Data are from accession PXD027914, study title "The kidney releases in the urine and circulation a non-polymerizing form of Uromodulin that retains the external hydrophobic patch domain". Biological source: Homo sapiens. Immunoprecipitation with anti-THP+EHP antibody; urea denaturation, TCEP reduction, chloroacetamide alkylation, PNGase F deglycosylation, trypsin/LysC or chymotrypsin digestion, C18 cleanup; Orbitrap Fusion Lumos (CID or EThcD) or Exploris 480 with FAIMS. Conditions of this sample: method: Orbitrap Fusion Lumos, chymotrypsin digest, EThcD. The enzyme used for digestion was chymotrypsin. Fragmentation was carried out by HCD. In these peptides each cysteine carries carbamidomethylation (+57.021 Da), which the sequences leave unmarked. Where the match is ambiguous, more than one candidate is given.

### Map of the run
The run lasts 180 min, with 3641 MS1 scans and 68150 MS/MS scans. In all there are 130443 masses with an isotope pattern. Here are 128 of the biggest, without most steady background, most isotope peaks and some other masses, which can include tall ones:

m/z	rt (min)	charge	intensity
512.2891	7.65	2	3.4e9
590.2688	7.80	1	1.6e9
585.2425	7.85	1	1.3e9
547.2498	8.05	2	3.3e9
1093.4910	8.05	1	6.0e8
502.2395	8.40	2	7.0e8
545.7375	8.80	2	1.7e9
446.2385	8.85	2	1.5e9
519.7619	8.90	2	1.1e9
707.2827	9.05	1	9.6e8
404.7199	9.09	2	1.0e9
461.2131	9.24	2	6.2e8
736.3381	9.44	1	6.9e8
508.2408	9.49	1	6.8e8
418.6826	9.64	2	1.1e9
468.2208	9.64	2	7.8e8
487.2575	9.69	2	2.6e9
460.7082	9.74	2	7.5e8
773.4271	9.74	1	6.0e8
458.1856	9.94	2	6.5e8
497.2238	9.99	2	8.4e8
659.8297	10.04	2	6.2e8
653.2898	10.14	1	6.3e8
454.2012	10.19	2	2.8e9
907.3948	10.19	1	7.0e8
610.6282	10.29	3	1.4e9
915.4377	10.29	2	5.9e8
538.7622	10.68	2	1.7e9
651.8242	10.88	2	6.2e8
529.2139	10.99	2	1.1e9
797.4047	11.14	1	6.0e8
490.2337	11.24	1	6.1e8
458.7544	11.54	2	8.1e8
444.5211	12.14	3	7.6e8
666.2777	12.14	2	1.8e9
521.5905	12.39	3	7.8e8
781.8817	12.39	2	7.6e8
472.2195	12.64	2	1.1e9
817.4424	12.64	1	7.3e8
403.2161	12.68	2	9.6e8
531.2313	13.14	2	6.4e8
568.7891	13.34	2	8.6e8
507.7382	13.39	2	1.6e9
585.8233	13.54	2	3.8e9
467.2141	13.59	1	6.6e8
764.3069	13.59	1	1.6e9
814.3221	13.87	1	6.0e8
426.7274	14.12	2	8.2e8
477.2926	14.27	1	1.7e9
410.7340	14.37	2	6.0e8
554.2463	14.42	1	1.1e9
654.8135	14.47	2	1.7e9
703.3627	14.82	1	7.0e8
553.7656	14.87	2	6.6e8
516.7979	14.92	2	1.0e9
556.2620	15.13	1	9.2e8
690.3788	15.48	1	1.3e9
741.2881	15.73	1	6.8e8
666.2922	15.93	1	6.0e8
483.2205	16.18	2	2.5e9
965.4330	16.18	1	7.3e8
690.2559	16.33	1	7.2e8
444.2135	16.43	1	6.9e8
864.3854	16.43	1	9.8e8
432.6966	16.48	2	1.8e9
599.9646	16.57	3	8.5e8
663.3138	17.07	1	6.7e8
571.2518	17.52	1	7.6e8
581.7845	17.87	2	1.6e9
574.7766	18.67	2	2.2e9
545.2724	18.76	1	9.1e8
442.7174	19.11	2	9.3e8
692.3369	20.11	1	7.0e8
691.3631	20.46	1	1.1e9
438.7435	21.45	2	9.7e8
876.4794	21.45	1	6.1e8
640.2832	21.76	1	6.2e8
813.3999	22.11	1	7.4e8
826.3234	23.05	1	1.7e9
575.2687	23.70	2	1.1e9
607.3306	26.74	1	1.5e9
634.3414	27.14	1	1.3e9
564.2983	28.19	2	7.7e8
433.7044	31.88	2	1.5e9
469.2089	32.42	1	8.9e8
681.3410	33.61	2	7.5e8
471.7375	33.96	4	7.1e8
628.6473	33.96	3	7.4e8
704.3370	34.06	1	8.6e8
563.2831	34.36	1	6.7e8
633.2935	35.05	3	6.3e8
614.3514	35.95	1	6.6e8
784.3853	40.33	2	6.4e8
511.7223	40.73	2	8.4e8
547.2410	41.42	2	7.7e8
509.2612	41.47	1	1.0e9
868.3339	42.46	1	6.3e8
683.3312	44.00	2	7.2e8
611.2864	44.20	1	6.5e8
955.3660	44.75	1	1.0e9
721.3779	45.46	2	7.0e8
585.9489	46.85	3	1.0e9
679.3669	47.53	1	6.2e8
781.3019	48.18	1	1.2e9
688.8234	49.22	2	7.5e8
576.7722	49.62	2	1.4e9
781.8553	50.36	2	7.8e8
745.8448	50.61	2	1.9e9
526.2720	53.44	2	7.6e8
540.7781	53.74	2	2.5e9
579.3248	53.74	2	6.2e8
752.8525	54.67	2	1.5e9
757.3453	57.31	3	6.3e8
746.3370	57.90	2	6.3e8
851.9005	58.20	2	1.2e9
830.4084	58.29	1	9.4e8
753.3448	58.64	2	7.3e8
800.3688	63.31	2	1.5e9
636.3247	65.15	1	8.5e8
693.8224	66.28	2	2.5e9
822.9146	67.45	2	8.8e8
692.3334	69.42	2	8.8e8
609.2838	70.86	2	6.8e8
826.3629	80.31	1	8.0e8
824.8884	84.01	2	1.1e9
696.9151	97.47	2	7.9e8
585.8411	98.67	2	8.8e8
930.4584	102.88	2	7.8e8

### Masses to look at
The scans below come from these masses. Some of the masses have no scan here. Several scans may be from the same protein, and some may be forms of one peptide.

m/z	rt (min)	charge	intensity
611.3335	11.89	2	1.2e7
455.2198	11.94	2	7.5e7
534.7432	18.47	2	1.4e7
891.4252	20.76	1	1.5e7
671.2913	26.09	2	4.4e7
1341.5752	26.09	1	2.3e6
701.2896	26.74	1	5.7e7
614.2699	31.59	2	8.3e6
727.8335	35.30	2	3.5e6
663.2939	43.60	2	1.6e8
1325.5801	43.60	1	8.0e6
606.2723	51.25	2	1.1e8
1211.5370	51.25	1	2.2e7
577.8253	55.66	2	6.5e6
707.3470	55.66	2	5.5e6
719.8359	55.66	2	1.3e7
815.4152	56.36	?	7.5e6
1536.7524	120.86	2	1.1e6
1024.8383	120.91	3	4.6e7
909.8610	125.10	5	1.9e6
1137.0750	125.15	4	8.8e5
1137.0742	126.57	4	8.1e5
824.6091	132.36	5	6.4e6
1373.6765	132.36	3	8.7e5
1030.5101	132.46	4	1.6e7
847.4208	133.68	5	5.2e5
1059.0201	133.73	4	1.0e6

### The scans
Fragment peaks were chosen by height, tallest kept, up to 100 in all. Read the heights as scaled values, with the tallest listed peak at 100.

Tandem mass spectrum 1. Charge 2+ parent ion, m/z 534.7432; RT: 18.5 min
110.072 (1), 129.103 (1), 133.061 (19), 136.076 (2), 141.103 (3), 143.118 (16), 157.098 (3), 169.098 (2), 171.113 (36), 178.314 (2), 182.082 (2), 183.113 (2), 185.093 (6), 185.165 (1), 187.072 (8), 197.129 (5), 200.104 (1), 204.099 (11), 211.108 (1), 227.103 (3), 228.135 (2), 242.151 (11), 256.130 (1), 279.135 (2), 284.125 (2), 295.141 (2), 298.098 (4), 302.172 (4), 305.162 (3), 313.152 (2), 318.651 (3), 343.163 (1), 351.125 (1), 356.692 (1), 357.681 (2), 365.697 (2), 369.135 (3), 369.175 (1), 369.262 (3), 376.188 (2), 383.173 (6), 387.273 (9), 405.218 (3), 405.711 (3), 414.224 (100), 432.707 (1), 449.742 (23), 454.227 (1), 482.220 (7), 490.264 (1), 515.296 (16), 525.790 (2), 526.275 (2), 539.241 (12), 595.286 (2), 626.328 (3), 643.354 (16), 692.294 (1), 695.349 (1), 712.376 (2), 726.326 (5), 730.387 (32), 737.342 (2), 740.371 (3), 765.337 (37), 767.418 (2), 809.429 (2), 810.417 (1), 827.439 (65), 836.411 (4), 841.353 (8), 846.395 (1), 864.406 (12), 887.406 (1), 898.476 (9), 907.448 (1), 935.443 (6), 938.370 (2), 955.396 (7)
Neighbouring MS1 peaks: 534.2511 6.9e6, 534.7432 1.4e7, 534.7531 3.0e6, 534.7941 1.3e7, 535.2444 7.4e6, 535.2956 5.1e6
Top hit: LNDMRQEY (80%); none of these (20%)
Assigned peaks: 136.076: imm. Y | 182.082: y1 | 211.108: b2-NH3 | 228.135: b2 | 343.163: b3 | 595.286: y4 | 726.326: y5 | 841.353: y6 | 887.406: b7 | 938.370: y7-NH3 | 955.396: y7

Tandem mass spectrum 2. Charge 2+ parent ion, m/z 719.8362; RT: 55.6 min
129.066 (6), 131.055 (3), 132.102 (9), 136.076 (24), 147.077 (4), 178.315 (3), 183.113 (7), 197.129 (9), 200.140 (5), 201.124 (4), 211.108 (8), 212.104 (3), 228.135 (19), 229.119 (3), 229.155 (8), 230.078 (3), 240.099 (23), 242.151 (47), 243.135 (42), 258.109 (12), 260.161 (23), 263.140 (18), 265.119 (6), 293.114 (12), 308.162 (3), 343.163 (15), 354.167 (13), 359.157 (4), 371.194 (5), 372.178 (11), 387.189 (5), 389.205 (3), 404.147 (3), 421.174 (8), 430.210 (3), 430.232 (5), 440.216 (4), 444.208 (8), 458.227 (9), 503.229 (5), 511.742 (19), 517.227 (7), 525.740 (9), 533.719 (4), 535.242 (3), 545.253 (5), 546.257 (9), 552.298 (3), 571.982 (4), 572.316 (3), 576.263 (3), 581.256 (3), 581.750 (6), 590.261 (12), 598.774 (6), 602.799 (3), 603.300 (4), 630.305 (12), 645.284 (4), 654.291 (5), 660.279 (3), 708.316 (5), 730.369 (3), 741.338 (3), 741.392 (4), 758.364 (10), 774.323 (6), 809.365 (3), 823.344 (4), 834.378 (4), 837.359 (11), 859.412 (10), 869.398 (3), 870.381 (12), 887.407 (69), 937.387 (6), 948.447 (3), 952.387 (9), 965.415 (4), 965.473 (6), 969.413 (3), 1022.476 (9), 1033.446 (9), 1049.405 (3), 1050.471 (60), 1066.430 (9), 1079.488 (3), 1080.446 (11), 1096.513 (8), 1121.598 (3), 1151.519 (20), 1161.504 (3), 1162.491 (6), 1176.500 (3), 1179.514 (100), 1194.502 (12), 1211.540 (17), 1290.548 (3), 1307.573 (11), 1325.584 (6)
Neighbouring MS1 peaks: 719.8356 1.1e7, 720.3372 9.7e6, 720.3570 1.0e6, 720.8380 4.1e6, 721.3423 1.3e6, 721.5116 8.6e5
Top hit: LNDMRQEYEQL (99%)
Assigned peaks: 132.102: y1 | 136.076: imm. Y | 200.140: a2 | 211.108: b2-NH3 | 228.135: b2 | 230.078: internal ND | 240.099: internal QE-H2O | 242.151: y2-H2O | 243.135: y2-NH3 | 258.109: internal QE | 260.161: y2 | 265.119: internal EY-CO | 293.114: internal EY | 343.163: b3 | 371.194: y3-H2O | 372.178: y3-NH3 | 389.205: y3 | 421.174: internal QEY | 444.208: b7^2 | 517.227: b8-NH3^2 | 525.740: b8^2 | 535.242: y4-NH3 | 545.253: internal MRQE | 581.256: b9-H2O^2 | 581.750: b9-NH3^2 | 590.261: b9^2 | 630.305: b5 | 645.284: b10-H2O^2 | 654.291: b10^2 | 730.369: a6 | 741.338: b6-NH3 | 758.364: b6 | 809.365: y6 | 859.412: a7 | 869.398: b7-H2O | 870.381: b7-NH3 | 887.407: b7 | 948.447: y7-NH3 | 965.473: y7 | 1022.476: a8 | 1033.446: b8-NH3 | 1050.471: b8 | 1079.488: y8-NH3 | 1096.513: y8 | 1151.519: a9 | 1161.504: b9-H2O | 1162.491: b9-NH3 | 1179.514: b9 | 1211.540: y9 | 1290.548: b10-NH3 | 1307.573: b10 | 1325.584: y10

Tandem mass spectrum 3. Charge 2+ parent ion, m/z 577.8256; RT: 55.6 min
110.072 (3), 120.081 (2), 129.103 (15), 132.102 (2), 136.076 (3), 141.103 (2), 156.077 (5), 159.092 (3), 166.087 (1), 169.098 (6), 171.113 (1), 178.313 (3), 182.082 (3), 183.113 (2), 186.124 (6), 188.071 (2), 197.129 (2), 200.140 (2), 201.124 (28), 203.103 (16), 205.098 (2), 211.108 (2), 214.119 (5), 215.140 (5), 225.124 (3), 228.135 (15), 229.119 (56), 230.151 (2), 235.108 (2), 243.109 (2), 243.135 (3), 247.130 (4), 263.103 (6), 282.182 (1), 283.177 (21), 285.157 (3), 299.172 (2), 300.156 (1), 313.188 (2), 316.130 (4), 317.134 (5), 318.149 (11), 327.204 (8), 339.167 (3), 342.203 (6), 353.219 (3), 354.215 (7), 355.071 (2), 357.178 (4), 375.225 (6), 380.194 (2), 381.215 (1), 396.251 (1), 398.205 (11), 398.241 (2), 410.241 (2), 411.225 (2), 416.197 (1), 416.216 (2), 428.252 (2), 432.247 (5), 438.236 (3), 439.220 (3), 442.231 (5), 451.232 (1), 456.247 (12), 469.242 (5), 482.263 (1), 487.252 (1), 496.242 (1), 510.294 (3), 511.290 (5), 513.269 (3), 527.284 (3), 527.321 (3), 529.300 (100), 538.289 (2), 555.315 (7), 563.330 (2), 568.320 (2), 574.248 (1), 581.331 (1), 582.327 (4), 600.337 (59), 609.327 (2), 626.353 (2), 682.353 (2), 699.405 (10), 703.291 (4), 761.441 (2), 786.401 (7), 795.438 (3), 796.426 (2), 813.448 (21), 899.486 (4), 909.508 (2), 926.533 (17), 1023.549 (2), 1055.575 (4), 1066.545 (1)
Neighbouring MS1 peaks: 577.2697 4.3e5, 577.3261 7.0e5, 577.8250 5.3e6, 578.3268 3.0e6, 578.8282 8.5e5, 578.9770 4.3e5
Top hit: VEINVAPGKDL (99%)
Assigned peaks: 132.102: y1 | 141.103: internal AP-CO | 169.098: internal AP | 171.113: internal VA | 186.124: internal GK | 200.140: internal IN-CO | 201.124: a2 | 211.108: b2-H2O | 214.119: internal NV | 215.140: internal EI-CO | 225.124: internal EI-H2O | 228.135: internal IN | 229.119: b2 | 243.135: internal EI | 247.130: y2 | 283.177: internal PGK | 285.157: internal NVA | 327.204: internal INV | 339.167: internal EIN-H2O | 342.203: b3 | 354.215: internal APGK | 357.178: internal EIN | 375.225: y3 | 398.205: internal PGKD | 398.241: internal INVA | 428.252: a4 | 432.247: y4 | 438.236: b4-H2O | 439.220: b4-NH3 | 456.247: b4 | 511.290: y5-H2O | 527.321: a5 | 529.300: y5 | 538.289: b5-NH3 | 555.315: b5 | 582.327: y6-H2O | 600.337: y6 | 609.327: b6-NH3 | 626.353: b6 | 699.405: y7 | 795.438: y8-H2O | 796.426: y8-NH3 | 813.448: y8 | 909.508: y9-NH3 | 926.533: y9 | 1023.549: b10 | 1055.575: y10

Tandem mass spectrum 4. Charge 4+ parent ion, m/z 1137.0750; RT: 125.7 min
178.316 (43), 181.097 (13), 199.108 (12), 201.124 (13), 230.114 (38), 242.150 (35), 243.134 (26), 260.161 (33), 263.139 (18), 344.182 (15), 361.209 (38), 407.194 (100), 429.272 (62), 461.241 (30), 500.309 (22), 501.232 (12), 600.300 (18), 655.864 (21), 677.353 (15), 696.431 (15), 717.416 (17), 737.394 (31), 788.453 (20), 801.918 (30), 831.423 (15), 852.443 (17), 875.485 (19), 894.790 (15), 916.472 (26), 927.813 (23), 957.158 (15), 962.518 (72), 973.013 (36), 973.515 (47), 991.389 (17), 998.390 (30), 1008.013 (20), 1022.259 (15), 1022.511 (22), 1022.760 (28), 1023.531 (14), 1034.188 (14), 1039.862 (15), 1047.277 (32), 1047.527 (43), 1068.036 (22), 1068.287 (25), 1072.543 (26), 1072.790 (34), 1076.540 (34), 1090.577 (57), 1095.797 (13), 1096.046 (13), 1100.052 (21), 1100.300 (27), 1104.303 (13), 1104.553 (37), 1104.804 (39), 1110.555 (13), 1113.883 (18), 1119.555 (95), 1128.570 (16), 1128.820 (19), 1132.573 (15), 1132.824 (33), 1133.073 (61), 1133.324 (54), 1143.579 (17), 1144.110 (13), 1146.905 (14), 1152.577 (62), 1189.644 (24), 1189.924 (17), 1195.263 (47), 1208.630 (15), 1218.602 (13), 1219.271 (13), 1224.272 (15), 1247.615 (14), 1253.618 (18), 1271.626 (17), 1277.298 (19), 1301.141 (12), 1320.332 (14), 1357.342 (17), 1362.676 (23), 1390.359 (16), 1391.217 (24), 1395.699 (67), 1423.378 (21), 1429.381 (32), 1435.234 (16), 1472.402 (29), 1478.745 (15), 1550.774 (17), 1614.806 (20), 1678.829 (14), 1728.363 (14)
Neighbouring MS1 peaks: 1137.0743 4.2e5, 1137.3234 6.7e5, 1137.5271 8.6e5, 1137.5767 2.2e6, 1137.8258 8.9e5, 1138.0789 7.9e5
Top hit: IAKNRKDIENQYETQITQIEHEVSSSGQEVQSSAKEVTQL (99%)
Assigned peaks: 201.124: internal VT | 230.114: internal TQ | 242.150: y2-H2O | 243.134: y2-NH3 | 260.161: y2 | 344.182: y3-NH3 | 361.209: y3 | 655.864: b11^2 | 717.416: y6 | 737.394: b12^2 | 788.453: y7 | 801.918: b13^2 | 852.443: b14^2 | 875.485: y8 | 894.790: b22^3 | 916.472: b15^2 | 927.813: b23^3 | 962.518: y9 | 973.013: b16^2 | 973.515: b16^2 iso1 | 1023.531: b17^2 | 1076.540: b28^3 | 1090.577: y10 | 1119.555: b29^3 | 1132.573: parent-H2O^4 | 1132.824: parent-NH3^4 | 1133.073: parent-NH3^4 iso1 | 1133.324: parent-NH3^4 iso2 | 1144.110: b19^2 | 1152.577: b30^3 | 1189.644: y11 | 1195.263: b31^3 | 1208.630: b20^2 | 1224.272: b32^3 | 1301.141: y24^2 | 1362.676: b36^3 | 1391.217: b23^2 | 1395.699: b37^3 | 1429.381: b38^3 | 1678.829: b29^2 | 1728.363: b30^2

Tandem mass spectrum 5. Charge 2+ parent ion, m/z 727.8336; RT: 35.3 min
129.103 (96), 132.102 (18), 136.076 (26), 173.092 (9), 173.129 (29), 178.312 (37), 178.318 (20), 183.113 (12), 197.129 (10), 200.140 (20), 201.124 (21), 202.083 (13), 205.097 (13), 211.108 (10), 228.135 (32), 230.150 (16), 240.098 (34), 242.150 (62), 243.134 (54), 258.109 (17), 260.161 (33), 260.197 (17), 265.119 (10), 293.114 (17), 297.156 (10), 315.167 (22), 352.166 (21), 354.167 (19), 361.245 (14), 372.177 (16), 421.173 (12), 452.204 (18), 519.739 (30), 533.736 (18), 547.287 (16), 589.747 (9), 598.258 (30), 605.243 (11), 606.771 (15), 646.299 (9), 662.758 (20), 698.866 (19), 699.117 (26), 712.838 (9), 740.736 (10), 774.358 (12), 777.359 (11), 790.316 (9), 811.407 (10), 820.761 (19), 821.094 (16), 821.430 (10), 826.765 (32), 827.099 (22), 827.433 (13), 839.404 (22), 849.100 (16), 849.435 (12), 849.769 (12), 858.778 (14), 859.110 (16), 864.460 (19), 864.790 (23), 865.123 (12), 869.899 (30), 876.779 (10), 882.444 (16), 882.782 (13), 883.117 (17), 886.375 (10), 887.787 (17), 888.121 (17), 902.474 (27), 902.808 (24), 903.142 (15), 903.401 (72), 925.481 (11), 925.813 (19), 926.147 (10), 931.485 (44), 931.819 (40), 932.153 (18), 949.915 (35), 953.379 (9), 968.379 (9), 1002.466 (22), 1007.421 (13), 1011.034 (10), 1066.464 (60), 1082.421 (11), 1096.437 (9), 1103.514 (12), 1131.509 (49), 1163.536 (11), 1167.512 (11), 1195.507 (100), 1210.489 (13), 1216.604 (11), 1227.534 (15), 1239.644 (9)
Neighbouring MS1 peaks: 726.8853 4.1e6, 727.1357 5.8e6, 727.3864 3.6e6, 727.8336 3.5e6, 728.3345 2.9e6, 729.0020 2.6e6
Compared with scan 2, this peptide measures about 15.99 Da heavier. The peaks in common include that scan's b2, y1 and y2. Shifted by that mass, divided by the ion's charge: that scan's b5 to 646.299, b6 to 774.358, b7 to 903.401, b7^2 to 452.204, b8 to 1066.464.
Top hit: LNDM[Oxidation]RQEYEQL (99%)
Assigned peaks: 132.102: y1 | 136.076: imm. Y | 200.140: a2 | 211.108: b2-NH3 | 228.135: b2 | 242.150: y2-H2O | 243.134: y2-NH3 | 260.161: y2 | 315.167: a3 | 372.177: y3-NH3 | 421.173: internal QEY | 452.204: b7^2 | 533.736: b8^2 | 589.747: b9-NH3^2 | 598.258: b9^2 | 646.299: b5 | 774.358: b6 | 839.404: b7-CH4SO | 886.375: b7-NH3 | 903.401: b7 | 1002.466: b8-CH4SO | 1066.464: b8 | 1131.509: b9-CH4SO | 1163.536: y9-CH4SO | 1167.512: a9 | 1195.507: b9 | 1227.534: y9

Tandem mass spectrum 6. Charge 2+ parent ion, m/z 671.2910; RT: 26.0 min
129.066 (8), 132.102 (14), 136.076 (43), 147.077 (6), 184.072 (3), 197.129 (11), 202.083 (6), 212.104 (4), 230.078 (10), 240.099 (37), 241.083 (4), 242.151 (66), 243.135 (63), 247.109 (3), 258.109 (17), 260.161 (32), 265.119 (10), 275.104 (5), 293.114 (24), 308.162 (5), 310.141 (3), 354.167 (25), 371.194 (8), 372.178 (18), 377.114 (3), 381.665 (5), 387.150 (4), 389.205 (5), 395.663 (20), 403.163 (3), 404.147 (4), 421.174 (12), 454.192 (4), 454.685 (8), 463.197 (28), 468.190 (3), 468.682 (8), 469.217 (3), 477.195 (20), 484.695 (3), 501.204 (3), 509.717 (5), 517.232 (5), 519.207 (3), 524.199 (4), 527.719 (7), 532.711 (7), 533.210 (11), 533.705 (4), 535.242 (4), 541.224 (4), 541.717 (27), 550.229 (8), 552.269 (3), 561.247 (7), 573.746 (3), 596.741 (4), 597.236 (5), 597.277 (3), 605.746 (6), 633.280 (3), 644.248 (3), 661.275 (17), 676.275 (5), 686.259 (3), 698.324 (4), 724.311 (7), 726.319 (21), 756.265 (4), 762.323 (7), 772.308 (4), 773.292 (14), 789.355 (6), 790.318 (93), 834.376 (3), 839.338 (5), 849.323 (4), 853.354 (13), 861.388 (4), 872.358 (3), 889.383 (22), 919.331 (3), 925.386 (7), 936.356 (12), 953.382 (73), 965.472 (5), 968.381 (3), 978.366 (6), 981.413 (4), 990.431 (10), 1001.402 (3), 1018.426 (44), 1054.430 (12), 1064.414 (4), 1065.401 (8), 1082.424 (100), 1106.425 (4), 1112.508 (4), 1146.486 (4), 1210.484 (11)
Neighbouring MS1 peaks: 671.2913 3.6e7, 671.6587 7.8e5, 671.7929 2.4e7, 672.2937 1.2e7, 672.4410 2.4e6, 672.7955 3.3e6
Against scan 5, this peptide measures about 113.09 Da lighter. The peaks in common include that scan's y1 and y2. Moved by the same mass, divided by the ion's charge: scan 5's b5 to 533.210 (b4 here), b6 to 661.275 (b5 here), b7 to 790.318 (b6 here), b7^2 to 395.663 (b6^2 here), b8 to 953.382 (b7 here).
Top hit: NDM[Oxidation]RQEYEQL (99%)
Assigned peaks: 132.102: y1 | 136.076: imm. Y | 202.083: a2 | 230.078: b2 | 240.099: internal QE-H2O | 242.151: y2-H2O | 243.135: y2-NH3 | 258.109: internal QE | 260.161: y2 | 265.119: internal EY-CO | 275.104: internal EY-H2O | 293.114: internal EY | 371.194: y3-H2O | 372.178: y3-NH3 | 377.114: b3 | 387.150: b6-NH3^2 | 389.205: y3 | 395.663: b6^2 | 403.163: internal QEY-H2O | 421.174: internal QEY | 468.190: b7-H2O^2 | 468.682: b7-NH3^2 | 469.217: b4-CH4SO | 477.195: b7^2 | 532.711: b8-H2O^2 | 533.210: b4 | 535.242: y4-NH3 | 541.717: b8^2 | 552.269: y4 | 561.247: internal M[Oxidation]RQE | 596.741: b9-H2O^2 | 597.236: b9-NH3^2 | 597.277: b5-CH4SO | 605.746: b9^2 | 633.280: a5 | 644.248: b5-NH3 | 661.275: b5 | 726.319: b6-CH4SO | 762.323: a6 | 772.308: b6-H2O | 773.292: b6-NH3 | 790.318: b6 | 889.383: b7-CH4SO | 925.386: a7 | 936.356: b7-NH3 | 953.382: b7 | 965.472: y7 | 1018.426: b8-CH4SO | 1054.430: a8 | 1064.414: b8-H2O | 1065.401: b8-NH3 | 1082.424: b8 | 1112.508: y8 | 1146.486: b9-CH4SO | 1210.484: b9

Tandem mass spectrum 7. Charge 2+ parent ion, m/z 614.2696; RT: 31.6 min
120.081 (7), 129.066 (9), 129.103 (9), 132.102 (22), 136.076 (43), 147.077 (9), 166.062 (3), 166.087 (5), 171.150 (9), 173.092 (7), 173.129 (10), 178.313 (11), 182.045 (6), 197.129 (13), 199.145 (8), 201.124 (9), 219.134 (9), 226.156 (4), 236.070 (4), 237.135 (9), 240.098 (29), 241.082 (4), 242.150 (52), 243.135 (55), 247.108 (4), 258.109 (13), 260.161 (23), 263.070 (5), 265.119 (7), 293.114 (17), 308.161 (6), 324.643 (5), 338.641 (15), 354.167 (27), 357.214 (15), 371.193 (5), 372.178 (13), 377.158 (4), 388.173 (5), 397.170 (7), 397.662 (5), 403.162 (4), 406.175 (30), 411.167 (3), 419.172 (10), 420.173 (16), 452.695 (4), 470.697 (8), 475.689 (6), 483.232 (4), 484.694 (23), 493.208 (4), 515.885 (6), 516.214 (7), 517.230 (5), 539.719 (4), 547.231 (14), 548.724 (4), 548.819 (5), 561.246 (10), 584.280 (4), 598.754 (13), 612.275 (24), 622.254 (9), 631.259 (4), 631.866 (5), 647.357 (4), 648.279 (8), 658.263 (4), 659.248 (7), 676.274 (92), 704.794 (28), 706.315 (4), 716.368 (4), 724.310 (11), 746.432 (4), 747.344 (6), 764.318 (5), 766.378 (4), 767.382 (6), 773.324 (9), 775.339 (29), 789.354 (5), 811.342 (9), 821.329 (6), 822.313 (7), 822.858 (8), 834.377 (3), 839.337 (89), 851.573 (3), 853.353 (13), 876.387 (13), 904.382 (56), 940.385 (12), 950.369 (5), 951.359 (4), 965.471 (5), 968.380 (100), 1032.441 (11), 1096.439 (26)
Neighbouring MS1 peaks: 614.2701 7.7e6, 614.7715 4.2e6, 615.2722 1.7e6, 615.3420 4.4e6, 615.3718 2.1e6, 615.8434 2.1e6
Compared with scan 6, this peptide measures about 114.04 Da lighter. The peaks in common include scan 6's y1, y2 and y7. Moved by the same mass, divided by the ion's charge: scan 6's b3 to 263.070 (b2 here), b4 to 419.172 (b3 here), b5 to 547.231 (b4 here), b6 to 676.274 (b5 here), b6^2 to 338.641 (b5^2 here).
Top hit: DM[Oxidation]RQEYEQL (99%)
Assigned peaks: 132.102: y1 | 136.076: imm. Y | 240.098: internal QE-H2O | 242.150: y2-H2O | 243.135: y2-NH3 | 258.109: internal QE | 260.161: y2 | 263.070: b2 | 265.119: internal EY-CO | 293.114: internal EY | 338.641: b5^2 | 371.193: y3-H2O | 372.178: y3-NH3 | 411.167: b6-H2O^2 | 419.172: b3 | 420.173: b6^2 | 475.689: b7-H2O^2 | 483.232: b4-CH4SO | 484.694: b7^2 | 539.719: b8-H2O^2 | 547.231: b4 | 548.724: b8^2 | 561.246: internal M[Oxidation]RQE | 612.275: b5-CH4SO | 648.279: a5 | 658.263: b5-H2O | 659.248: b5-NH3 | 676.274: b5 | 775.339: b6-CH4SO | 811.342: a6 | 821.329: b6-H2O | 822.313: b6-NH3 | 839.337: b6 | 904.382: b7-CH4SO | 940.385: a7 | 950.369: b7-H2O | 951.359: b7-NH3 | 965.471: y7 | 968.380: b7 | 1032.441: b8-CH4SO | 1096.439: b8

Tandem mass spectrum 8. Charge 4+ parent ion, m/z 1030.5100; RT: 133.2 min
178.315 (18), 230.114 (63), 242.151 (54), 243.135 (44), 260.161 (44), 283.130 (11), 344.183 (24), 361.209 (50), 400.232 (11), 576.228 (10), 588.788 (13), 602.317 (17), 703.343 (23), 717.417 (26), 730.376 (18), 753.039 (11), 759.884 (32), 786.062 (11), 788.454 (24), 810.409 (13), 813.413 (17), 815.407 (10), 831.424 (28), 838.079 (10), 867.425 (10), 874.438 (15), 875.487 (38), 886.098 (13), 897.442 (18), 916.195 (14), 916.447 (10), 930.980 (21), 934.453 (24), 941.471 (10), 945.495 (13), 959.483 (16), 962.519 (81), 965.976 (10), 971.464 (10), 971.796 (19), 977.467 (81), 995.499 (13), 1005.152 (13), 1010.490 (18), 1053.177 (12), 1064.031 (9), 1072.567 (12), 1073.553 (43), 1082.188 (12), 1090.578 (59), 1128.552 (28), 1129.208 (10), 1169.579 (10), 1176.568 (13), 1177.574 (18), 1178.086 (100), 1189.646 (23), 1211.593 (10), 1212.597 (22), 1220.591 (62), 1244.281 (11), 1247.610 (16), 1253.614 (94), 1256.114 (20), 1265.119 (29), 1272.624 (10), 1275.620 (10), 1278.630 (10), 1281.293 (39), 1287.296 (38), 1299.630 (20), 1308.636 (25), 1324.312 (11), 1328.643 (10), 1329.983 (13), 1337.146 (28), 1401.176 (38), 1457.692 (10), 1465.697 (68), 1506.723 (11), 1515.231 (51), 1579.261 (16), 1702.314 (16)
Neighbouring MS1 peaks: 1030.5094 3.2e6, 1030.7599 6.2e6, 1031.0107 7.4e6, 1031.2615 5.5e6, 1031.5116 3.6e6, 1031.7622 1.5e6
Compared with scan 4, the neutral mass is about 426.26 Da lighter. Shared peaks include scan 4's y2, y3, y6, y7, y8, y9, y10 and y11. Shifted by that mass, divided by the ion's charge: that scan's b13^2 to 588.788 (b9^2 here), b15^2 to 703.343 (b11^2 here), b16^2 to 759.884 (b12^2 here), b17^2 to 810.409 (b13^2 here), b19^2 to 930.980 (b15^2 here).
Top hit: RKDIENQYETQITQIEHEVSSSGQEVQSSAKEVTQL (99%)
Assigned peaks: 230.114: internal TQ | 242.151: y2-H2O | 243.135: y2-NH3 | 260.161: y2 | 344.183: y3-NH3 | 361.209: y3 | 400.232: b3 | 588.788: b9^2 | 703.343: b11^2 | 717.417: y6 | 759.884: b12^2 | 788.454: y7 | 810.409: b13^2 | 874.438: b14^2 | 875.487: y8 | 930.980: b15^2 | 934.453: b24^3 | 945.495: y9-NH3 | 962.519: y9 | 977.467: b25^3 | 995.499: b16^2 | 1010.490: b26^3 | 1053.177: b27^3 | 1064.031: b17^2 | 1072.567: y10-H2O | 1073.553: y10-NH3 | 1082.188: b28^3 | 1090.578: y10 | 1128.552: b18^2 | 1169.579: b19-NH3^2 | 1176.568: b9 | 1177.574: b31^3 | 1178.086: b19^2 | 1189.646: y11 | 1212.597: b20-H2O^2 | 1220.591: b32^3 | 1253.614: b33^3 | 1256.114: b21-H2O^2 | 1265.119: b21^2 | 1287.296: b34^3 | 1299.630: b22-H2O^2 | 1308.636: b22^2 | 1328.643: b23-NH3^2 | 1329.983: b35^3 | 1337.146: b23^2 | 1401.176: b24^2 | 1465.697: b25^2 | 1506.723: b26-NH3^2 | 1515.231: b26^2 | 1579.261: b27^2

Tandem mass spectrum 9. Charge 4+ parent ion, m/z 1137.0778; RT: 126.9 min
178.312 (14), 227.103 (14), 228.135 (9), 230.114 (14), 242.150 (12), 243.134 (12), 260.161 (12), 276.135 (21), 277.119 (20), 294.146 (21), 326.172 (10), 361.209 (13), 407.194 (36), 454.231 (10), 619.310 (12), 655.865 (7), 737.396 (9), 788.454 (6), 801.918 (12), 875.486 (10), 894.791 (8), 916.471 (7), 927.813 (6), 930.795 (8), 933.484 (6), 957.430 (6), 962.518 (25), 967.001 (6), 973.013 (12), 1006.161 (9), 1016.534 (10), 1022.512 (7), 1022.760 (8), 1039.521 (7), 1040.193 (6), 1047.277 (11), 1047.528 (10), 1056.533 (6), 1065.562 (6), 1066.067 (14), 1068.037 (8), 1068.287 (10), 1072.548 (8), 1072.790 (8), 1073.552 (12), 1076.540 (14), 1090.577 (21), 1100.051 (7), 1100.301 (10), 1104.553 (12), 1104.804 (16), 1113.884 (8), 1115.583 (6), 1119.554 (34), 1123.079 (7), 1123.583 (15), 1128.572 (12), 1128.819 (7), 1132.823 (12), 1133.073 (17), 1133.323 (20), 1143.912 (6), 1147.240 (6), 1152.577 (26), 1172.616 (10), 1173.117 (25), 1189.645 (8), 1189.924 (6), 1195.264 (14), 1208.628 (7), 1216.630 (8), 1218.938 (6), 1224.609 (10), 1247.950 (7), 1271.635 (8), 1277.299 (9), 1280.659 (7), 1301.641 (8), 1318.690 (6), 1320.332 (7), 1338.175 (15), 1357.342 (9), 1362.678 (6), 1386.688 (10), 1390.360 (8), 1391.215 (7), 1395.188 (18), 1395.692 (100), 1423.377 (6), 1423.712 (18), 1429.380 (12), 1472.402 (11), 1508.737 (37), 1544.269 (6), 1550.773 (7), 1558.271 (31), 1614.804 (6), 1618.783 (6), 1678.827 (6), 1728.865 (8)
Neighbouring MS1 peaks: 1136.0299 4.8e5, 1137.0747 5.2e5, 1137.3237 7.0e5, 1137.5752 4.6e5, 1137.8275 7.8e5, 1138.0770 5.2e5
The same precursor as scan 4. The peaks in common include that scan's b38^3, y2, y3, y7, y8, y9, y10 and y11.
Top hit: IAKNRKDIENQYETQITQIEHEVSSSGQEVQSSAKEVTQL (90%)
Assigned peaks: 242.150: y2-H2O | 243.134: y2-NH3 | 260.161: y2 | 361.209: y3 | 655.865: b11^2 | 737.396: b12^2 | 788.454: y7 | 801.918: b13^2 | 875.486: y8 | 894.791: b22^3 | 916.471: b15^2 | 927.813: b23^3 | 962.518: y9 | 973.013: b16^2 | 1073.552: y10-NH3 | 1076.540: b28^3 | 1090.577: y10 | 1119.554: b29^3 | 1132.823: parent-NH3^4 | 1133.073: parent-NH3^4 iso1 | 1133.323: parent-NH3^4 iso2 | 1152.577: b30^3 | 1172.616: y11-NH3 | 1189.645: y11 | 1195.264: b31^3 | 1208.628: b20^2 | 1318.690: y12 | 1362.678: b36^3 | 1391.215: b23^2 | 1395.692: b37^3 | 1429.380: b38^3 | 1678.827: b29^2

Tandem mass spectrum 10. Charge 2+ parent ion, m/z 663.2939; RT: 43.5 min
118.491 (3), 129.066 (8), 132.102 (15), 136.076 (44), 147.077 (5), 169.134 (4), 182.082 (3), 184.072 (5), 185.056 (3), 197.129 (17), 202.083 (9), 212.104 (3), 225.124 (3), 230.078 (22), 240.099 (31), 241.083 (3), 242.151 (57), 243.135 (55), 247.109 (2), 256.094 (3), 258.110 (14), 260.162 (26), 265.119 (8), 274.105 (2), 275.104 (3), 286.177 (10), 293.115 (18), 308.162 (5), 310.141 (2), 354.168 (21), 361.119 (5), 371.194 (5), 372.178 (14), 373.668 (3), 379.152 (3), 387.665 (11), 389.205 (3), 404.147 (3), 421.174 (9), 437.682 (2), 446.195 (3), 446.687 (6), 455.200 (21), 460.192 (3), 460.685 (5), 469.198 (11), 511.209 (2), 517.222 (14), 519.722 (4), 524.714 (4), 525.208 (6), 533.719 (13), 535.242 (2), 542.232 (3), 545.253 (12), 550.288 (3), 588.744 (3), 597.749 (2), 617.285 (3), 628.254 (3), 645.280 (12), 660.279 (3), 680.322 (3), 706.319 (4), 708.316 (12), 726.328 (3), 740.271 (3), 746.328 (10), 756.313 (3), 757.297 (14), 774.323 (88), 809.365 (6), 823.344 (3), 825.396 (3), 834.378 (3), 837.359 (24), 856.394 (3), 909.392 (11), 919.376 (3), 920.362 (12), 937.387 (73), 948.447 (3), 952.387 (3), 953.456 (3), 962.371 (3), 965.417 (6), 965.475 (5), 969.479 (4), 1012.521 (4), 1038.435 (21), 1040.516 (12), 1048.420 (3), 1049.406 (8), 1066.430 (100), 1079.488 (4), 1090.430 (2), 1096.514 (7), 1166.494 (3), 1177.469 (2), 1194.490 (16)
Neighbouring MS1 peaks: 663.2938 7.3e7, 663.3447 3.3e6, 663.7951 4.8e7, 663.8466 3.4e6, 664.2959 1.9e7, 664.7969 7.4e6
Against scan 6, the neutral mass is about 15.99 Da lighter. Recurring here: that scan's b2, y1, y2, y3 and y7. Moved by the same mass, divided by the ion's charge: that scan's b3 to 361.119, b4 to 517.222, b5 to 645.280, b6 to 774.323, b6^2 to 387.665.
Top hit: NDMRQEYEQL (99%)
Assigned peaks: 132.102: y1 | 136.076: imm. Y | 202.083: a2 | 230.078: b2 | 240.099: internal QE-H2O | 242.151: y2-H2O | 243.135: y2-NH3 | 258.110: internal QE | 260.162: y2 | 265.119: internal EY-CO | 275.104: internal EY-H2O | 293.115: internal EY | 361.119: b3 | 371.194: y3-H2O | 372.178: y3-NH3 | 379.152: b6-NH3^2 | 387.665: b6^2 | 389.205: y3 | 421.174: internal QEY | 460.192: b7-H2O^2 | 460.685: b7-NH3^2 | 469.198: b7^2 | 517.222: b4 | 524.714: b8-H2O^2 | 525.208: b8-NH3^2 | 533.719: b8^2 | 535.242: y4-NH3 | 545.253: internal MRQE | 588.744: b9-H2O^2 | 597.749: b9^2 | 617.285: a5 | 628.254: b5-NH3 | 645.280: b5 | 746.328: a6 | 756.313: b6-H2O | 757.297: b6-NH3 | 774.323: b6 | 809.365: y6 | 909.392: a7 | 919.376: b7-H2O | 920.362: b7-NH3 | 937.387: b7 | 948.447: y7-NH3 | 965.475: y7 | 1038.435: a8 | 1048.420: b8-H2O | 1049.406: b8-NH3 | 1066.430: b8 | 1079.488: y8-NH3 | 1096.514: y8 | 1166.494: a9 | 1177.469: b9-NH3 | 1194.490: b9

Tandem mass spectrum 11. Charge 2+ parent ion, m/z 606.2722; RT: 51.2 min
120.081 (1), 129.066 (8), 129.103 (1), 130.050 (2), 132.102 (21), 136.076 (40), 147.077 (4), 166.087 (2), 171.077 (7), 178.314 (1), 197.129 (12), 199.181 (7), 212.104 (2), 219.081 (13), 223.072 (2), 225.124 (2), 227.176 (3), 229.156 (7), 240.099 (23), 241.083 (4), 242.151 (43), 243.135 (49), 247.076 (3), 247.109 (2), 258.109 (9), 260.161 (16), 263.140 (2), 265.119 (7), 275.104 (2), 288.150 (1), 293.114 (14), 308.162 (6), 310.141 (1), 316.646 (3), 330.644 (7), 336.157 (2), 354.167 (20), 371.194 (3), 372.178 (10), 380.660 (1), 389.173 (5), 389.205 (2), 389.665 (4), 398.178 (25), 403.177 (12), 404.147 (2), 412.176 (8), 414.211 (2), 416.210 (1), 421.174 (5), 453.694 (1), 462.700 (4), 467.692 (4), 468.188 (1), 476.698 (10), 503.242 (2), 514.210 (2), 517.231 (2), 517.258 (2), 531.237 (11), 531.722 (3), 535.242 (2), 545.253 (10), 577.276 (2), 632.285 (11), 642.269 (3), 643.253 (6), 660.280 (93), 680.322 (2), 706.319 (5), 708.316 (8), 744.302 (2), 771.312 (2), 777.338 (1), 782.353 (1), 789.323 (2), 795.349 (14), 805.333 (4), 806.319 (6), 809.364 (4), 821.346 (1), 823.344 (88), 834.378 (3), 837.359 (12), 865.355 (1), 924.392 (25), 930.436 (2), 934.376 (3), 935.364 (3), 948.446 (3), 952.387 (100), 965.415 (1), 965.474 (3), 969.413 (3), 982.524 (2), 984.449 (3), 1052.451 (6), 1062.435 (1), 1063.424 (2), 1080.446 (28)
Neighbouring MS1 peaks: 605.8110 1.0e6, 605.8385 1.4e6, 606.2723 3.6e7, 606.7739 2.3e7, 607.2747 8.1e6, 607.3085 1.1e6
Against scan 7, the neutral mass is about 15.99 Da lighter. The peaks in common include scan 7's y1, y2 and y7. Shifted by that mass, divided by the ion's charge: scan 7's b2 to 247.076, b3 to 403.177, b4 to 531.237, b5 to 660.280, b5^2 to 330.644.
Top hit: DMRQEYEQL (99%)
Assigned peaks: 132.102: y1 | 136.076: imm. Y | 219.081: a2 | 240.099: internal QE-H2O | 242.151: y2-H2O | 243.135: y2-NH3 | 247.076: b2 | 258.109: internal QE | 260.161: y2 | 265.119: internal EY-CO | 275.104: internal EY-H2O | 288.150: internal MR | 293.114: internal EY | 330.644: b5^2 | 371.194: y3-H2O | 372.178: y3-NH3 | 389.205: y3 | 403.177: b3 | 412.176: b6^2 | 414.211: internal RQE | 416.210: internal MRQ | 421.174: internal QEY | 467.692: b7-H2O^2 | 468.188: b7-NH3^2 | 476.698: b7^2 | 503.242: a4 | 514.210: b4-NH3 | 531.237: b4 | 531.722: b8-H2O^2 | 535.242: y4-NH3 | 545.253: internal MRQE | 577.276: internal RQEY | 632.285: a5 | 642.269: b5-H2O | 643.253: b5-NH3 | 660.280: b5 | 795.349: a6 | 805.333: b6-H2O | 806.319: b6-NH3 | 809.364: y6 | 823.344: b6 | 924.392: a7 | 934.376: b7-H2O | 935.364: b7-NH3 | 948.446: y7-NH3 | 952.387: b7 | 965.474: y7 | 1052.451: a8 | 1062.435: b8-H2O | 1063.424: b8-NH3 | 1080.446: b8

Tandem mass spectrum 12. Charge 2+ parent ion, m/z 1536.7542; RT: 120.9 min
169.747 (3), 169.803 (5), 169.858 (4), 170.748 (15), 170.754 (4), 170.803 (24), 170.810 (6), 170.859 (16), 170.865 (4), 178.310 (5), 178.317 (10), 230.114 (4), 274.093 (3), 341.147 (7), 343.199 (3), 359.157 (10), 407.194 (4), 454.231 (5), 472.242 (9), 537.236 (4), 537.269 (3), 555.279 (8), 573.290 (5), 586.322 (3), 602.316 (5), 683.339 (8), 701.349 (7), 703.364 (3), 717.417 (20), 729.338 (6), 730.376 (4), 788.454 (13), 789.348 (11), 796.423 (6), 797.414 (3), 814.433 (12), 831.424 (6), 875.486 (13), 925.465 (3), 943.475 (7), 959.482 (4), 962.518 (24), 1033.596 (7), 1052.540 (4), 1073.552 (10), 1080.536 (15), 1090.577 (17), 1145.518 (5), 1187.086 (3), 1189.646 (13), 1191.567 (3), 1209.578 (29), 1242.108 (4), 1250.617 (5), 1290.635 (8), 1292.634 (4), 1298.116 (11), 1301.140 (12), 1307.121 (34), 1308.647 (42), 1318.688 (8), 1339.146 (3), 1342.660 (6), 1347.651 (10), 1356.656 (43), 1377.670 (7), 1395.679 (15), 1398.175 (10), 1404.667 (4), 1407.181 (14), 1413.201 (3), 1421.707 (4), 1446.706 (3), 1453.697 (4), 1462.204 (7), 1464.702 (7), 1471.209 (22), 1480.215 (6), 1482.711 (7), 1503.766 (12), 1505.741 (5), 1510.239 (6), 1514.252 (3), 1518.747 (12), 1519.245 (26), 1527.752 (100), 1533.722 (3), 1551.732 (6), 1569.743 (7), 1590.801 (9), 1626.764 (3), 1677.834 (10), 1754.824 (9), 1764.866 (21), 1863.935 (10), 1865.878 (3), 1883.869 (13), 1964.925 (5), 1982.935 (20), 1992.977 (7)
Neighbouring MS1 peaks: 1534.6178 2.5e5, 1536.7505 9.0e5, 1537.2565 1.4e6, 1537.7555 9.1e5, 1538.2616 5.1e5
Compared with scan 8, this peptide measures about 1046.52 Da lighter. Recurring here: scan 8's y6, y7, y8, y9, y10 and y11.
Top hit: ETQITQIEHEVSSSGQEVQSSAKEVTQL (99%)
Assigned peaks: 230.114: internal TQ | 341.147: b3-H2O | 343.199: y3-H2O | 359.157: b3 | 454.231: b4-H2O | 472.242: b4 | 555.279: b5-H2O | 573.290: b5 | 683.339: b6-H2O | 701.349: b6 | 717.417: y6 | 788.454: y7 | 796.423: b7-H2O | 797.414: b7-NH3 | 814.433: b7 | 875.486: y8 | 925.465: b8-H2O | 943.475: b8 | 962.518: y9 | 1052.540: a9 | 1073.552: y10-NH3 | 1080.536: b9 | 1090.577: y10 | 1189.646: y11 | 1191.567: b10-H2O | 1209.578: b10 | 1242.108: y23-NH3^2 | 1250.617: y23^2 | 1290.635: b11-H2O | 1292.634: y24-NH3^2 | 1298.116: b24-H2O^2 | 1301.140: y24^2 | 1307.121: b24^2 | 1308.647: b11 | 1318.688: y12 | 1347.651: b25-H2O^2 | 1356.656: b25^2 | 1377.670: b12-H2O | 1395.679: b12 | 1398.175: b26-H2O^2 | 1407.181: b26^2 | 1413.201: y26-NH3^2 | 1421.707: y26^2 | 1462.204: b27-H2O^2 | 1464.702: b13-H2O | 1471.209: b27^2 | 1482.711: b13 | 1503.766: y14 | 1527.752: parent-H2O^2 | 1551.732: b14-H2O | 1569.743: b14 | 1590.801: y15 | 1626.764: b15 | 1677.834: y16 | 1754.824: b16 | 1764.866: y17 | 1863.935: y18 | 1883.869: b17 | 1964.925: b18-H2O | 1982.935: b18 | 1992.977: y19

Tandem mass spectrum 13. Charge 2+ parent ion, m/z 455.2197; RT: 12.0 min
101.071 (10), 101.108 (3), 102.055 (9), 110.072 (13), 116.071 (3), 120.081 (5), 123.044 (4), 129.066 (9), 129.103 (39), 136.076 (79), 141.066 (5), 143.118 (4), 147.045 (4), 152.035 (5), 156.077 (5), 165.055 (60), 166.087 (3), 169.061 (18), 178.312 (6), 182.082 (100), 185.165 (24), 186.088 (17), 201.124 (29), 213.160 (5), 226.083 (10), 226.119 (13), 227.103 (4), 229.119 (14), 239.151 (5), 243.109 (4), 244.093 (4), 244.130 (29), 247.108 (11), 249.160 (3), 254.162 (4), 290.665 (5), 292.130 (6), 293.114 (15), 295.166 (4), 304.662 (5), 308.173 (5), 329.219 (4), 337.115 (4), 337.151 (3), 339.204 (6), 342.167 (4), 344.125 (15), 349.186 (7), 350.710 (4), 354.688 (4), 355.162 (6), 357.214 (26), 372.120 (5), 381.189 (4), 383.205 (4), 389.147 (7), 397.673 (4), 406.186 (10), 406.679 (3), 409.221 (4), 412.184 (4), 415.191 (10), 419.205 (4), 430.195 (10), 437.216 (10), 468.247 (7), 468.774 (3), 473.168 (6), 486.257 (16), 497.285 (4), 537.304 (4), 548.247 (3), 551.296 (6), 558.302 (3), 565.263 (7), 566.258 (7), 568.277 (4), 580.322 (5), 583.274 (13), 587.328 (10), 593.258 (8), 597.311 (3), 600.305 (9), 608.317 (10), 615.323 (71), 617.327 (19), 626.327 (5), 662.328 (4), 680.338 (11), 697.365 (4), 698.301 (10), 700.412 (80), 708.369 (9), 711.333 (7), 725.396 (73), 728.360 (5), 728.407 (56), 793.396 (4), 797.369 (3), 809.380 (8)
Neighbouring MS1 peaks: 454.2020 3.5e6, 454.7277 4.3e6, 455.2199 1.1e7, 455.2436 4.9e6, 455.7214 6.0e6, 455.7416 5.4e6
Top hit: KDIENQY (99%)
Assigned peaks: 101.071: imm. Q | 101.108: a1 | 102.055: imm. E | 136.076: imm. Y | 182.082: y1 | 226.119: b2-H2O | 227.103: b2-NH3 | 244.130: b2 | 292.130: y2-H2O | 293.114: y2-NH3 | 329.219: a3 | 339.204: b3-H2O | 357.214: b3 | 468.247: b4-H2O | 486.257: b4 | 583.274: b5-NH3 | 600.305: b5 | 711.333: b6-NH3 | 728.360: b6

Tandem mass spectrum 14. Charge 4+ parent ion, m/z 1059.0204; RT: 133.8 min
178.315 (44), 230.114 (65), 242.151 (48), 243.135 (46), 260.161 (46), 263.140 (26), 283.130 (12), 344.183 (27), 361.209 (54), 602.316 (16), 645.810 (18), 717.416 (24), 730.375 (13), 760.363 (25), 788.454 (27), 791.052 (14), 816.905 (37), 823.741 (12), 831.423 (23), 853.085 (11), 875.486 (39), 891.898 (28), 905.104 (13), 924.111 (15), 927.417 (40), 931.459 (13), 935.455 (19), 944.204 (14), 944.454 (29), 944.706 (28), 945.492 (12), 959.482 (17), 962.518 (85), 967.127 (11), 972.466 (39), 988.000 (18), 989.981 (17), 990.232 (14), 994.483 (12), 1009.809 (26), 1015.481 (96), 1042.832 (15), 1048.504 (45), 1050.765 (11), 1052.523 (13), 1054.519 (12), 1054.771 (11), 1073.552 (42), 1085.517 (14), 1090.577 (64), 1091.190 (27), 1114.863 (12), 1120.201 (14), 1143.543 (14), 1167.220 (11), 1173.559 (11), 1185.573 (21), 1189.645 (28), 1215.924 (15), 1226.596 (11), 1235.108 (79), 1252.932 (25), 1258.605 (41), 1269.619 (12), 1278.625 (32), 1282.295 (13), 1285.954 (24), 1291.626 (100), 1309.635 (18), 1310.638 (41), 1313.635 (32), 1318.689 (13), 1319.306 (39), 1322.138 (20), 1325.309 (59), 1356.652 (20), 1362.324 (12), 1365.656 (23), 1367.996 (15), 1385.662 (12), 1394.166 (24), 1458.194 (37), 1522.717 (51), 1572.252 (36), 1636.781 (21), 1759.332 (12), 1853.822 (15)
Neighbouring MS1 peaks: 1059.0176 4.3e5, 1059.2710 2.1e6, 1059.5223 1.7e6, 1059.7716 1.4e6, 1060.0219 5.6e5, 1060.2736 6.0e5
Relative to scan 8, this peptide measures about 114.04 Da heavier. The peaks in common include that scan's y2, y3, y6, y7, y8, y9, y10 and y11. Shifted by that mass, divided by the ion's charge: scan 8's b9^2 to 645.810 (b10^2 here), b11^2 to 760.363 (b12^2 here), b12^2 to 816.905 (b13^2 here), b14^2 to 931.459 (b15^2 here), b15^2 to 988.000 (b16^2 here).
Top hit: NRKDIENQYETQITQIEHEVSSSGQEVQSSAKEVTQL (99%)
Assigned peaks: 230.114: internal TQ | 242.151: y2-H2O | 243.135: y2-NH3 | 260.161: y2 | 344.183: y3-NH3 | 361.209: y3 | 645.810: b10^2 | 717.416: y6 | 760.363: b12^2 | 788.454: y7 | 816.905: b13^2 | 823.741: b20^3 | 875.486: y8 | 931.459: b15^2 | 945.492: y9-NH3 | 962.518: y9 | 972.466: b25^3 | 988.000: b16^2 | 1015.481: b26^3 | 1048.504: b27^3 | 1052.523: b17^2 | 1054.519: parent-H2O^4 | 1054.771: parent-NH3^4 | 1073.552: y10-NH3 | 1090.577: y10 | 1091.190: b28^3 | 1120.201: b29^3 | 1185.573: b19^2 | 1189.645: y11 | 1226.596: b20-NH3^2 | 1235.108: b20^2 | 1258.605: b33^3 | 1269.619: b21-H2O^2 | 1278.625: b21^2 | 1291.626: b34^3 | 1313.635: b22-NH3^2 | 1318.689: y12 | 1322.138: b22^2 | 1325.309: b35^3 | 1356.652: b23-H2O^2 | 1365.656: b23^2 | 1367.996: b36^3 | 1385.662: b24-NH3^2 | 1394.166: b24^2 | 1458.194: b25^2 | 1522.717: b26^2 | 1572.252: b27^2

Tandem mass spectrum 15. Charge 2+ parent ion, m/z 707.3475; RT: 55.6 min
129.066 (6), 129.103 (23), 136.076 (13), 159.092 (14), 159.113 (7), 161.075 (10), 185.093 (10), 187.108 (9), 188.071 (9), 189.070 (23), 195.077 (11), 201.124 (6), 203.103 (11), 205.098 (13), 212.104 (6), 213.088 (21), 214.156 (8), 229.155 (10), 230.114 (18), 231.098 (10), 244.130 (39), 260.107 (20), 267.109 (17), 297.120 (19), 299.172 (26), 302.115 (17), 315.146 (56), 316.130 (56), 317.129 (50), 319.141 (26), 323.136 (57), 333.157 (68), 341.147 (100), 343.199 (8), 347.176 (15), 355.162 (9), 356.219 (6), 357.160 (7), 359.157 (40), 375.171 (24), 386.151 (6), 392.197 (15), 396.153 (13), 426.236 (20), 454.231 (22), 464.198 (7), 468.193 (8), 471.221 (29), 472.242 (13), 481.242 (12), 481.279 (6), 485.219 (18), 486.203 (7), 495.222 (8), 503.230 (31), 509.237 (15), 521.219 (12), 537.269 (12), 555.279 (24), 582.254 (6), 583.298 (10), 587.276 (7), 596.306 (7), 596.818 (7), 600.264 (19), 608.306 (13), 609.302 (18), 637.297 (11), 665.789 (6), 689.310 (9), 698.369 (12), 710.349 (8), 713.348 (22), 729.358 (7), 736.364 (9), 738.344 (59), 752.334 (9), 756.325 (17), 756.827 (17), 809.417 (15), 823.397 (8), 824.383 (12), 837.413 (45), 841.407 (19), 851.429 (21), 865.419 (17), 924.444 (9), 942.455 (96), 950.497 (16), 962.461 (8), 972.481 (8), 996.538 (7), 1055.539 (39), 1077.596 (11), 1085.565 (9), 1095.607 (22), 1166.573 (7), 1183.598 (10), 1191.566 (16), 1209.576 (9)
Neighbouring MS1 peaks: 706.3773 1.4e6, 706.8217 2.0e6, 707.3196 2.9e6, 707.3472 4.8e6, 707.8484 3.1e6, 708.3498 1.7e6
Compared with scan 12, this peptide measures about 1658.81 Da lighter. Recurring here: that scan's b3, b4 and b10.
Top hit: ETQITQIEHEVS (99%)
Assigned peaks: 187.108: y2-H2O | 203.103: a2 | 213.088: b2-H2O | 231.098: b2 | 341.147: b3-H2O | 343.199: internal TQI | 359.157: b3 | 396.153: internal EHE | 454.231: b4-H2O | 471.221: y4 | 472.242: b4 | 495.222: internal EHEV | 509.237: internal IEHE | 555.279: b5-H2O | 582.254: y5-H2O | 583.298: y10-H2O^2 | 600.264: y5 | 713.348: y6 | 823.397: y7-H2O | 824.383: y7-NH3 | 841.407: y7 | 924.444: y8-H2O | 942.455: y8 | 1055.539: y9 | 1166.573: y10-NH3 | 1183.598: y10 | 1191.566: b10-H2O | 1209.576: b10

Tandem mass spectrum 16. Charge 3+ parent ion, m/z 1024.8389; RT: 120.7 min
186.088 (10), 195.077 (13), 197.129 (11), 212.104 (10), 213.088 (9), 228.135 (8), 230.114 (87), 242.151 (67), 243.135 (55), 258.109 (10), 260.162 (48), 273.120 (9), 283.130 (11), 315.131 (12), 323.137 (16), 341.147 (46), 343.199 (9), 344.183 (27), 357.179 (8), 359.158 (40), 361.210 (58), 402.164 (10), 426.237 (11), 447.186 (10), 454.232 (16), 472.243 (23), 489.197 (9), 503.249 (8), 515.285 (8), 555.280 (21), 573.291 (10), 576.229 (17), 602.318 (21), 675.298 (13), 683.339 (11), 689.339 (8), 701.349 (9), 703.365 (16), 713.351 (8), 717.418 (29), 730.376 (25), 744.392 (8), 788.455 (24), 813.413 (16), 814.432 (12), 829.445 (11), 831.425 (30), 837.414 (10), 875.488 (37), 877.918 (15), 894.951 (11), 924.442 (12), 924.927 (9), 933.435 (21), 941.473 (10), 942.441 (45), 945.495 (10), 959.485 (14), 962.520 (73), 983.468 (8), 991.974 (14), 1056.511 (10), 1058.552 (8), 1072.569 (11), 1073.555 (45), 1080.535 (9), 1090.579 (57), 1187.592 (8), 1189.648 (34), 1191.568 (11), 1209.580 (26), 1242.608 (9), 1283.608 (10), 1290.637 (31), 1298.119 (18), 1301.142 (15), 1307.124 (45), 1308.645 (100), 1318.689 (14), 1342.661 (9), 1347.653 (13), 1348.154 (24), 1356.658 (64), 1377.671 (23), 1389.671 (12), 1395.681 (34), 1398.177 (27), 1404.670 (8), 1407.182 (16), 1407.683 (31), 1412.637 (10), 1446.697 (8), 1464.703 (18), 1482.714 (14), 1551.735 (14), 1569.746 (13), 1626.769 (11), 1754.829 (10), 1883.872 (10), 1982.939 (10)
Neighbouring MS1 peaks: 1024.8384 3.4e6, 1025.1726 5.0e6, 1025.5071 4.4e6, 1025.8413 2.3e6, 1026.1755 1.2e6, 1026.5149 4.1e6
The same neutral mass as scan 12, in a different charge state and at about the same time. The peaks in common include scan 12's y6, y7, y8, y9, y10, y11, y12 and y24^2.
Top hit: ETQITQIEHEVSSSGQEVQSSAKEVTQL (99%)
Assigned peaks: 186.088: internal GQ | 212.104: internal TQ-H2O | 213.088: b2-H2O | 228.135: internal VQ | 230.114: internal TQ | 242.151: y2-H2O | 243.135: y2-NH3 | 258.109: internal QE | 260.162: y2 | 273.120: internal SGQ | 315.131: internal GQE | 341.147: b3-H2O | 343.199: y3-H2O | 344.183: y3-NH3 | 357.179: internal QEV | 359.158: b3 | 361.210: y3 | 402.164: internal SGQE | 454.232: b4-H2O | 472.243: b4 | 555.280: b5-H2O | 573.291: b5 | 683.339: b6-H2O | 689.339: b12-H2O^2 | 701.349: b6 | 717.418: y6 | 788.455: y7 | 814.432: b7 | 875.488: y8 | 877.918: b16^2 | 933.435: b17-H2O^2 | 942.441: b17^2 | 945.495: y9-NH3 | 962.520: y9 | 983.468: b18-NH3^2 | 991.974: b18^2 | 1056.511: y20-H2O^2 | 1072.569: y10-H2O | 1073.555: y10-NH3 | 1080.535: b9 | 1090.579: y10 | 1189.648: y11 | 1191.568: b10-H2O | 1209.580: b10 | 1242.608: b23^2 | 1290.637: b11-H2O | 1298.119: b24-H2O^2 | 1301.142: y24^2 | 1307.124: b24^2 | 1308.645: b11 | 1318.689: y12 | 1347.653: b25-H2O^2 | 1348.154: b25-NH3^2 | 1356.658: b25^2 | 1377.671: b12-H2O | 1395.681: b12 | 1398.177: b26-H2O^2 | 1407.182: b26^2 | 1407.683: b26^2 iso1 | 1464.703: b13-H2O | 1482.714: b13 | 1551.735: b14-H2O | 1569.746: b14 | 1626.769: b15 | 1754.829: b16 | 1883.872: b17 | 1982.939: b18

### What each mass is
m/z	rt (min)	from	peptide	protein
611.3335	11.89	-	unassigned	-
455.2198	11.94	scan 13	KDIENQY	KRT9 (or a close relative), a contaminant
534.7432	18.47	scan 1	LNDMRQEY (uncertain)	KRT9 (or a close relative), a contaminant, if the peptide is right
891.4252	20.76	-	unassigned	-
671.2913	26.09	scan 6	NDM[Oxidation]RQEYEQL	KRT9 (or a close relative), a contaminant
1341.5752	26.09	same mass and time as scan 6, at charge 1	NDM[Oxidation]RQEYEQL	KRT9 (or a close relative), a contaminant
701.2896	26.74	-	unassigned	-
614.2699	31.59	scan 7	DM[Oxidation]RQEYEQL	KRT9 (or a close relative), a contaminant
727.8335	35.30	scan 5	LNDM[Oxidation]RQEYEQL	KRT9 (or a close relative), a contaminant
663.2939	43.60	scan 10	NDMRQEYEQL	KRT9 (or a close relative), a contaminant
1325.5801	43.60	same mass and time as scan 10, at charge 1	NDMRQEYEQL	KRT9 (or a close relative), a contaminant
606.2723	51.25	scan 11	DMRQEYEQL	KRT9 (or a close relative), a contaminant
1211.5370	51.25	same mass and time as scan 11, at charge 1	DMRQEYEQL	KRT9 (or a close relative), a contaminant
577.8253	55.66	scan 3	VEINVAPGKDL	KRT9 (or a close relative), a contaminant
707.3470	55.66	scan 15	ETQITQIEHEVS	KRT9 (or a close relative), a contaminant
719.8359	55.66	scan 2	LNDMRQEYEQL	KRT9 (or a close relative), a contaminant
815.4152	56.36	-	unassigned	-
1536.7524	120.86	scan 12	ETQITQIEHEVSSSGQEVQSSAKEVTQL	KRT9 (or a close relative), a contaminant
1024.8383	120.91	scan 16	ETQITQIEHEVSSSGQEVQSSAKEVTQL	KRT9 (or a close relative), a contaminant
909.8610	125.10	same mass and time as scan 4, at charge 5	IAKNRKDIENQYETQITQIEHEVSSSGQEVQSSAKEVTQL	KRT9 (or a close relative), a contaminant
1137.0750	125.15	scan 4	IAKNRKDIENQYETQITQIEHEVSSSGQEVQSSAKEVTQL	KRT9 (or a close relative), a contaminant
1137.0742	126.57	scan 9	IAKNRKDIENQYETQITQIEHEVSSSGQEVQSSAKEVTQL	KRT9 (or a close relative), a contaminant
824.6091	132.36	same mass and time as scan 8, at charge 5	RKDIENQYETQITQIEHEVSSSGQEVQSSAKEVTQL	KRT9 (or a close relative), a contaminant
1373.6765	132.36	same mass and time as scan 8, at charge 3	RKDIENQYETQITQIEHEVSSSGQEVQSSAKEVTQL	KRT9 (or a close relative), a contaminant
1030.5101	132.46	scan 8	RKDIENQYETQITQIEHEVSSSGQEVQSSAKEVTQL	KRT9 (or a close relative), a contaminant
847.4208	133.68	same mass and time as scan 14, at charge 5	NRKDIENQYETQITQIEHEVSSSGQEVQSSAKEVTQL	KRT9 (or a close relative), a contaminant
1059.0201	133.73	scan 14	NRKDIENQYETQITQIEHEVSSSGQEVQSSAKEVTQL	KRT9 (or a close relative), a contaminant

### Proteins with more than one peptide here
- Scans 2, 3, 4, 5, 6, 7, 8, 9, 10, 11, 12, 13, 14, 15 and 16: 10 peptides of Keratin, type I cytoskeletal 9 (KRT9, P35527), a common contaminant. These scans cover residues 309-319 and 323-373 of its 623 residues. Scan 1 may belong here too.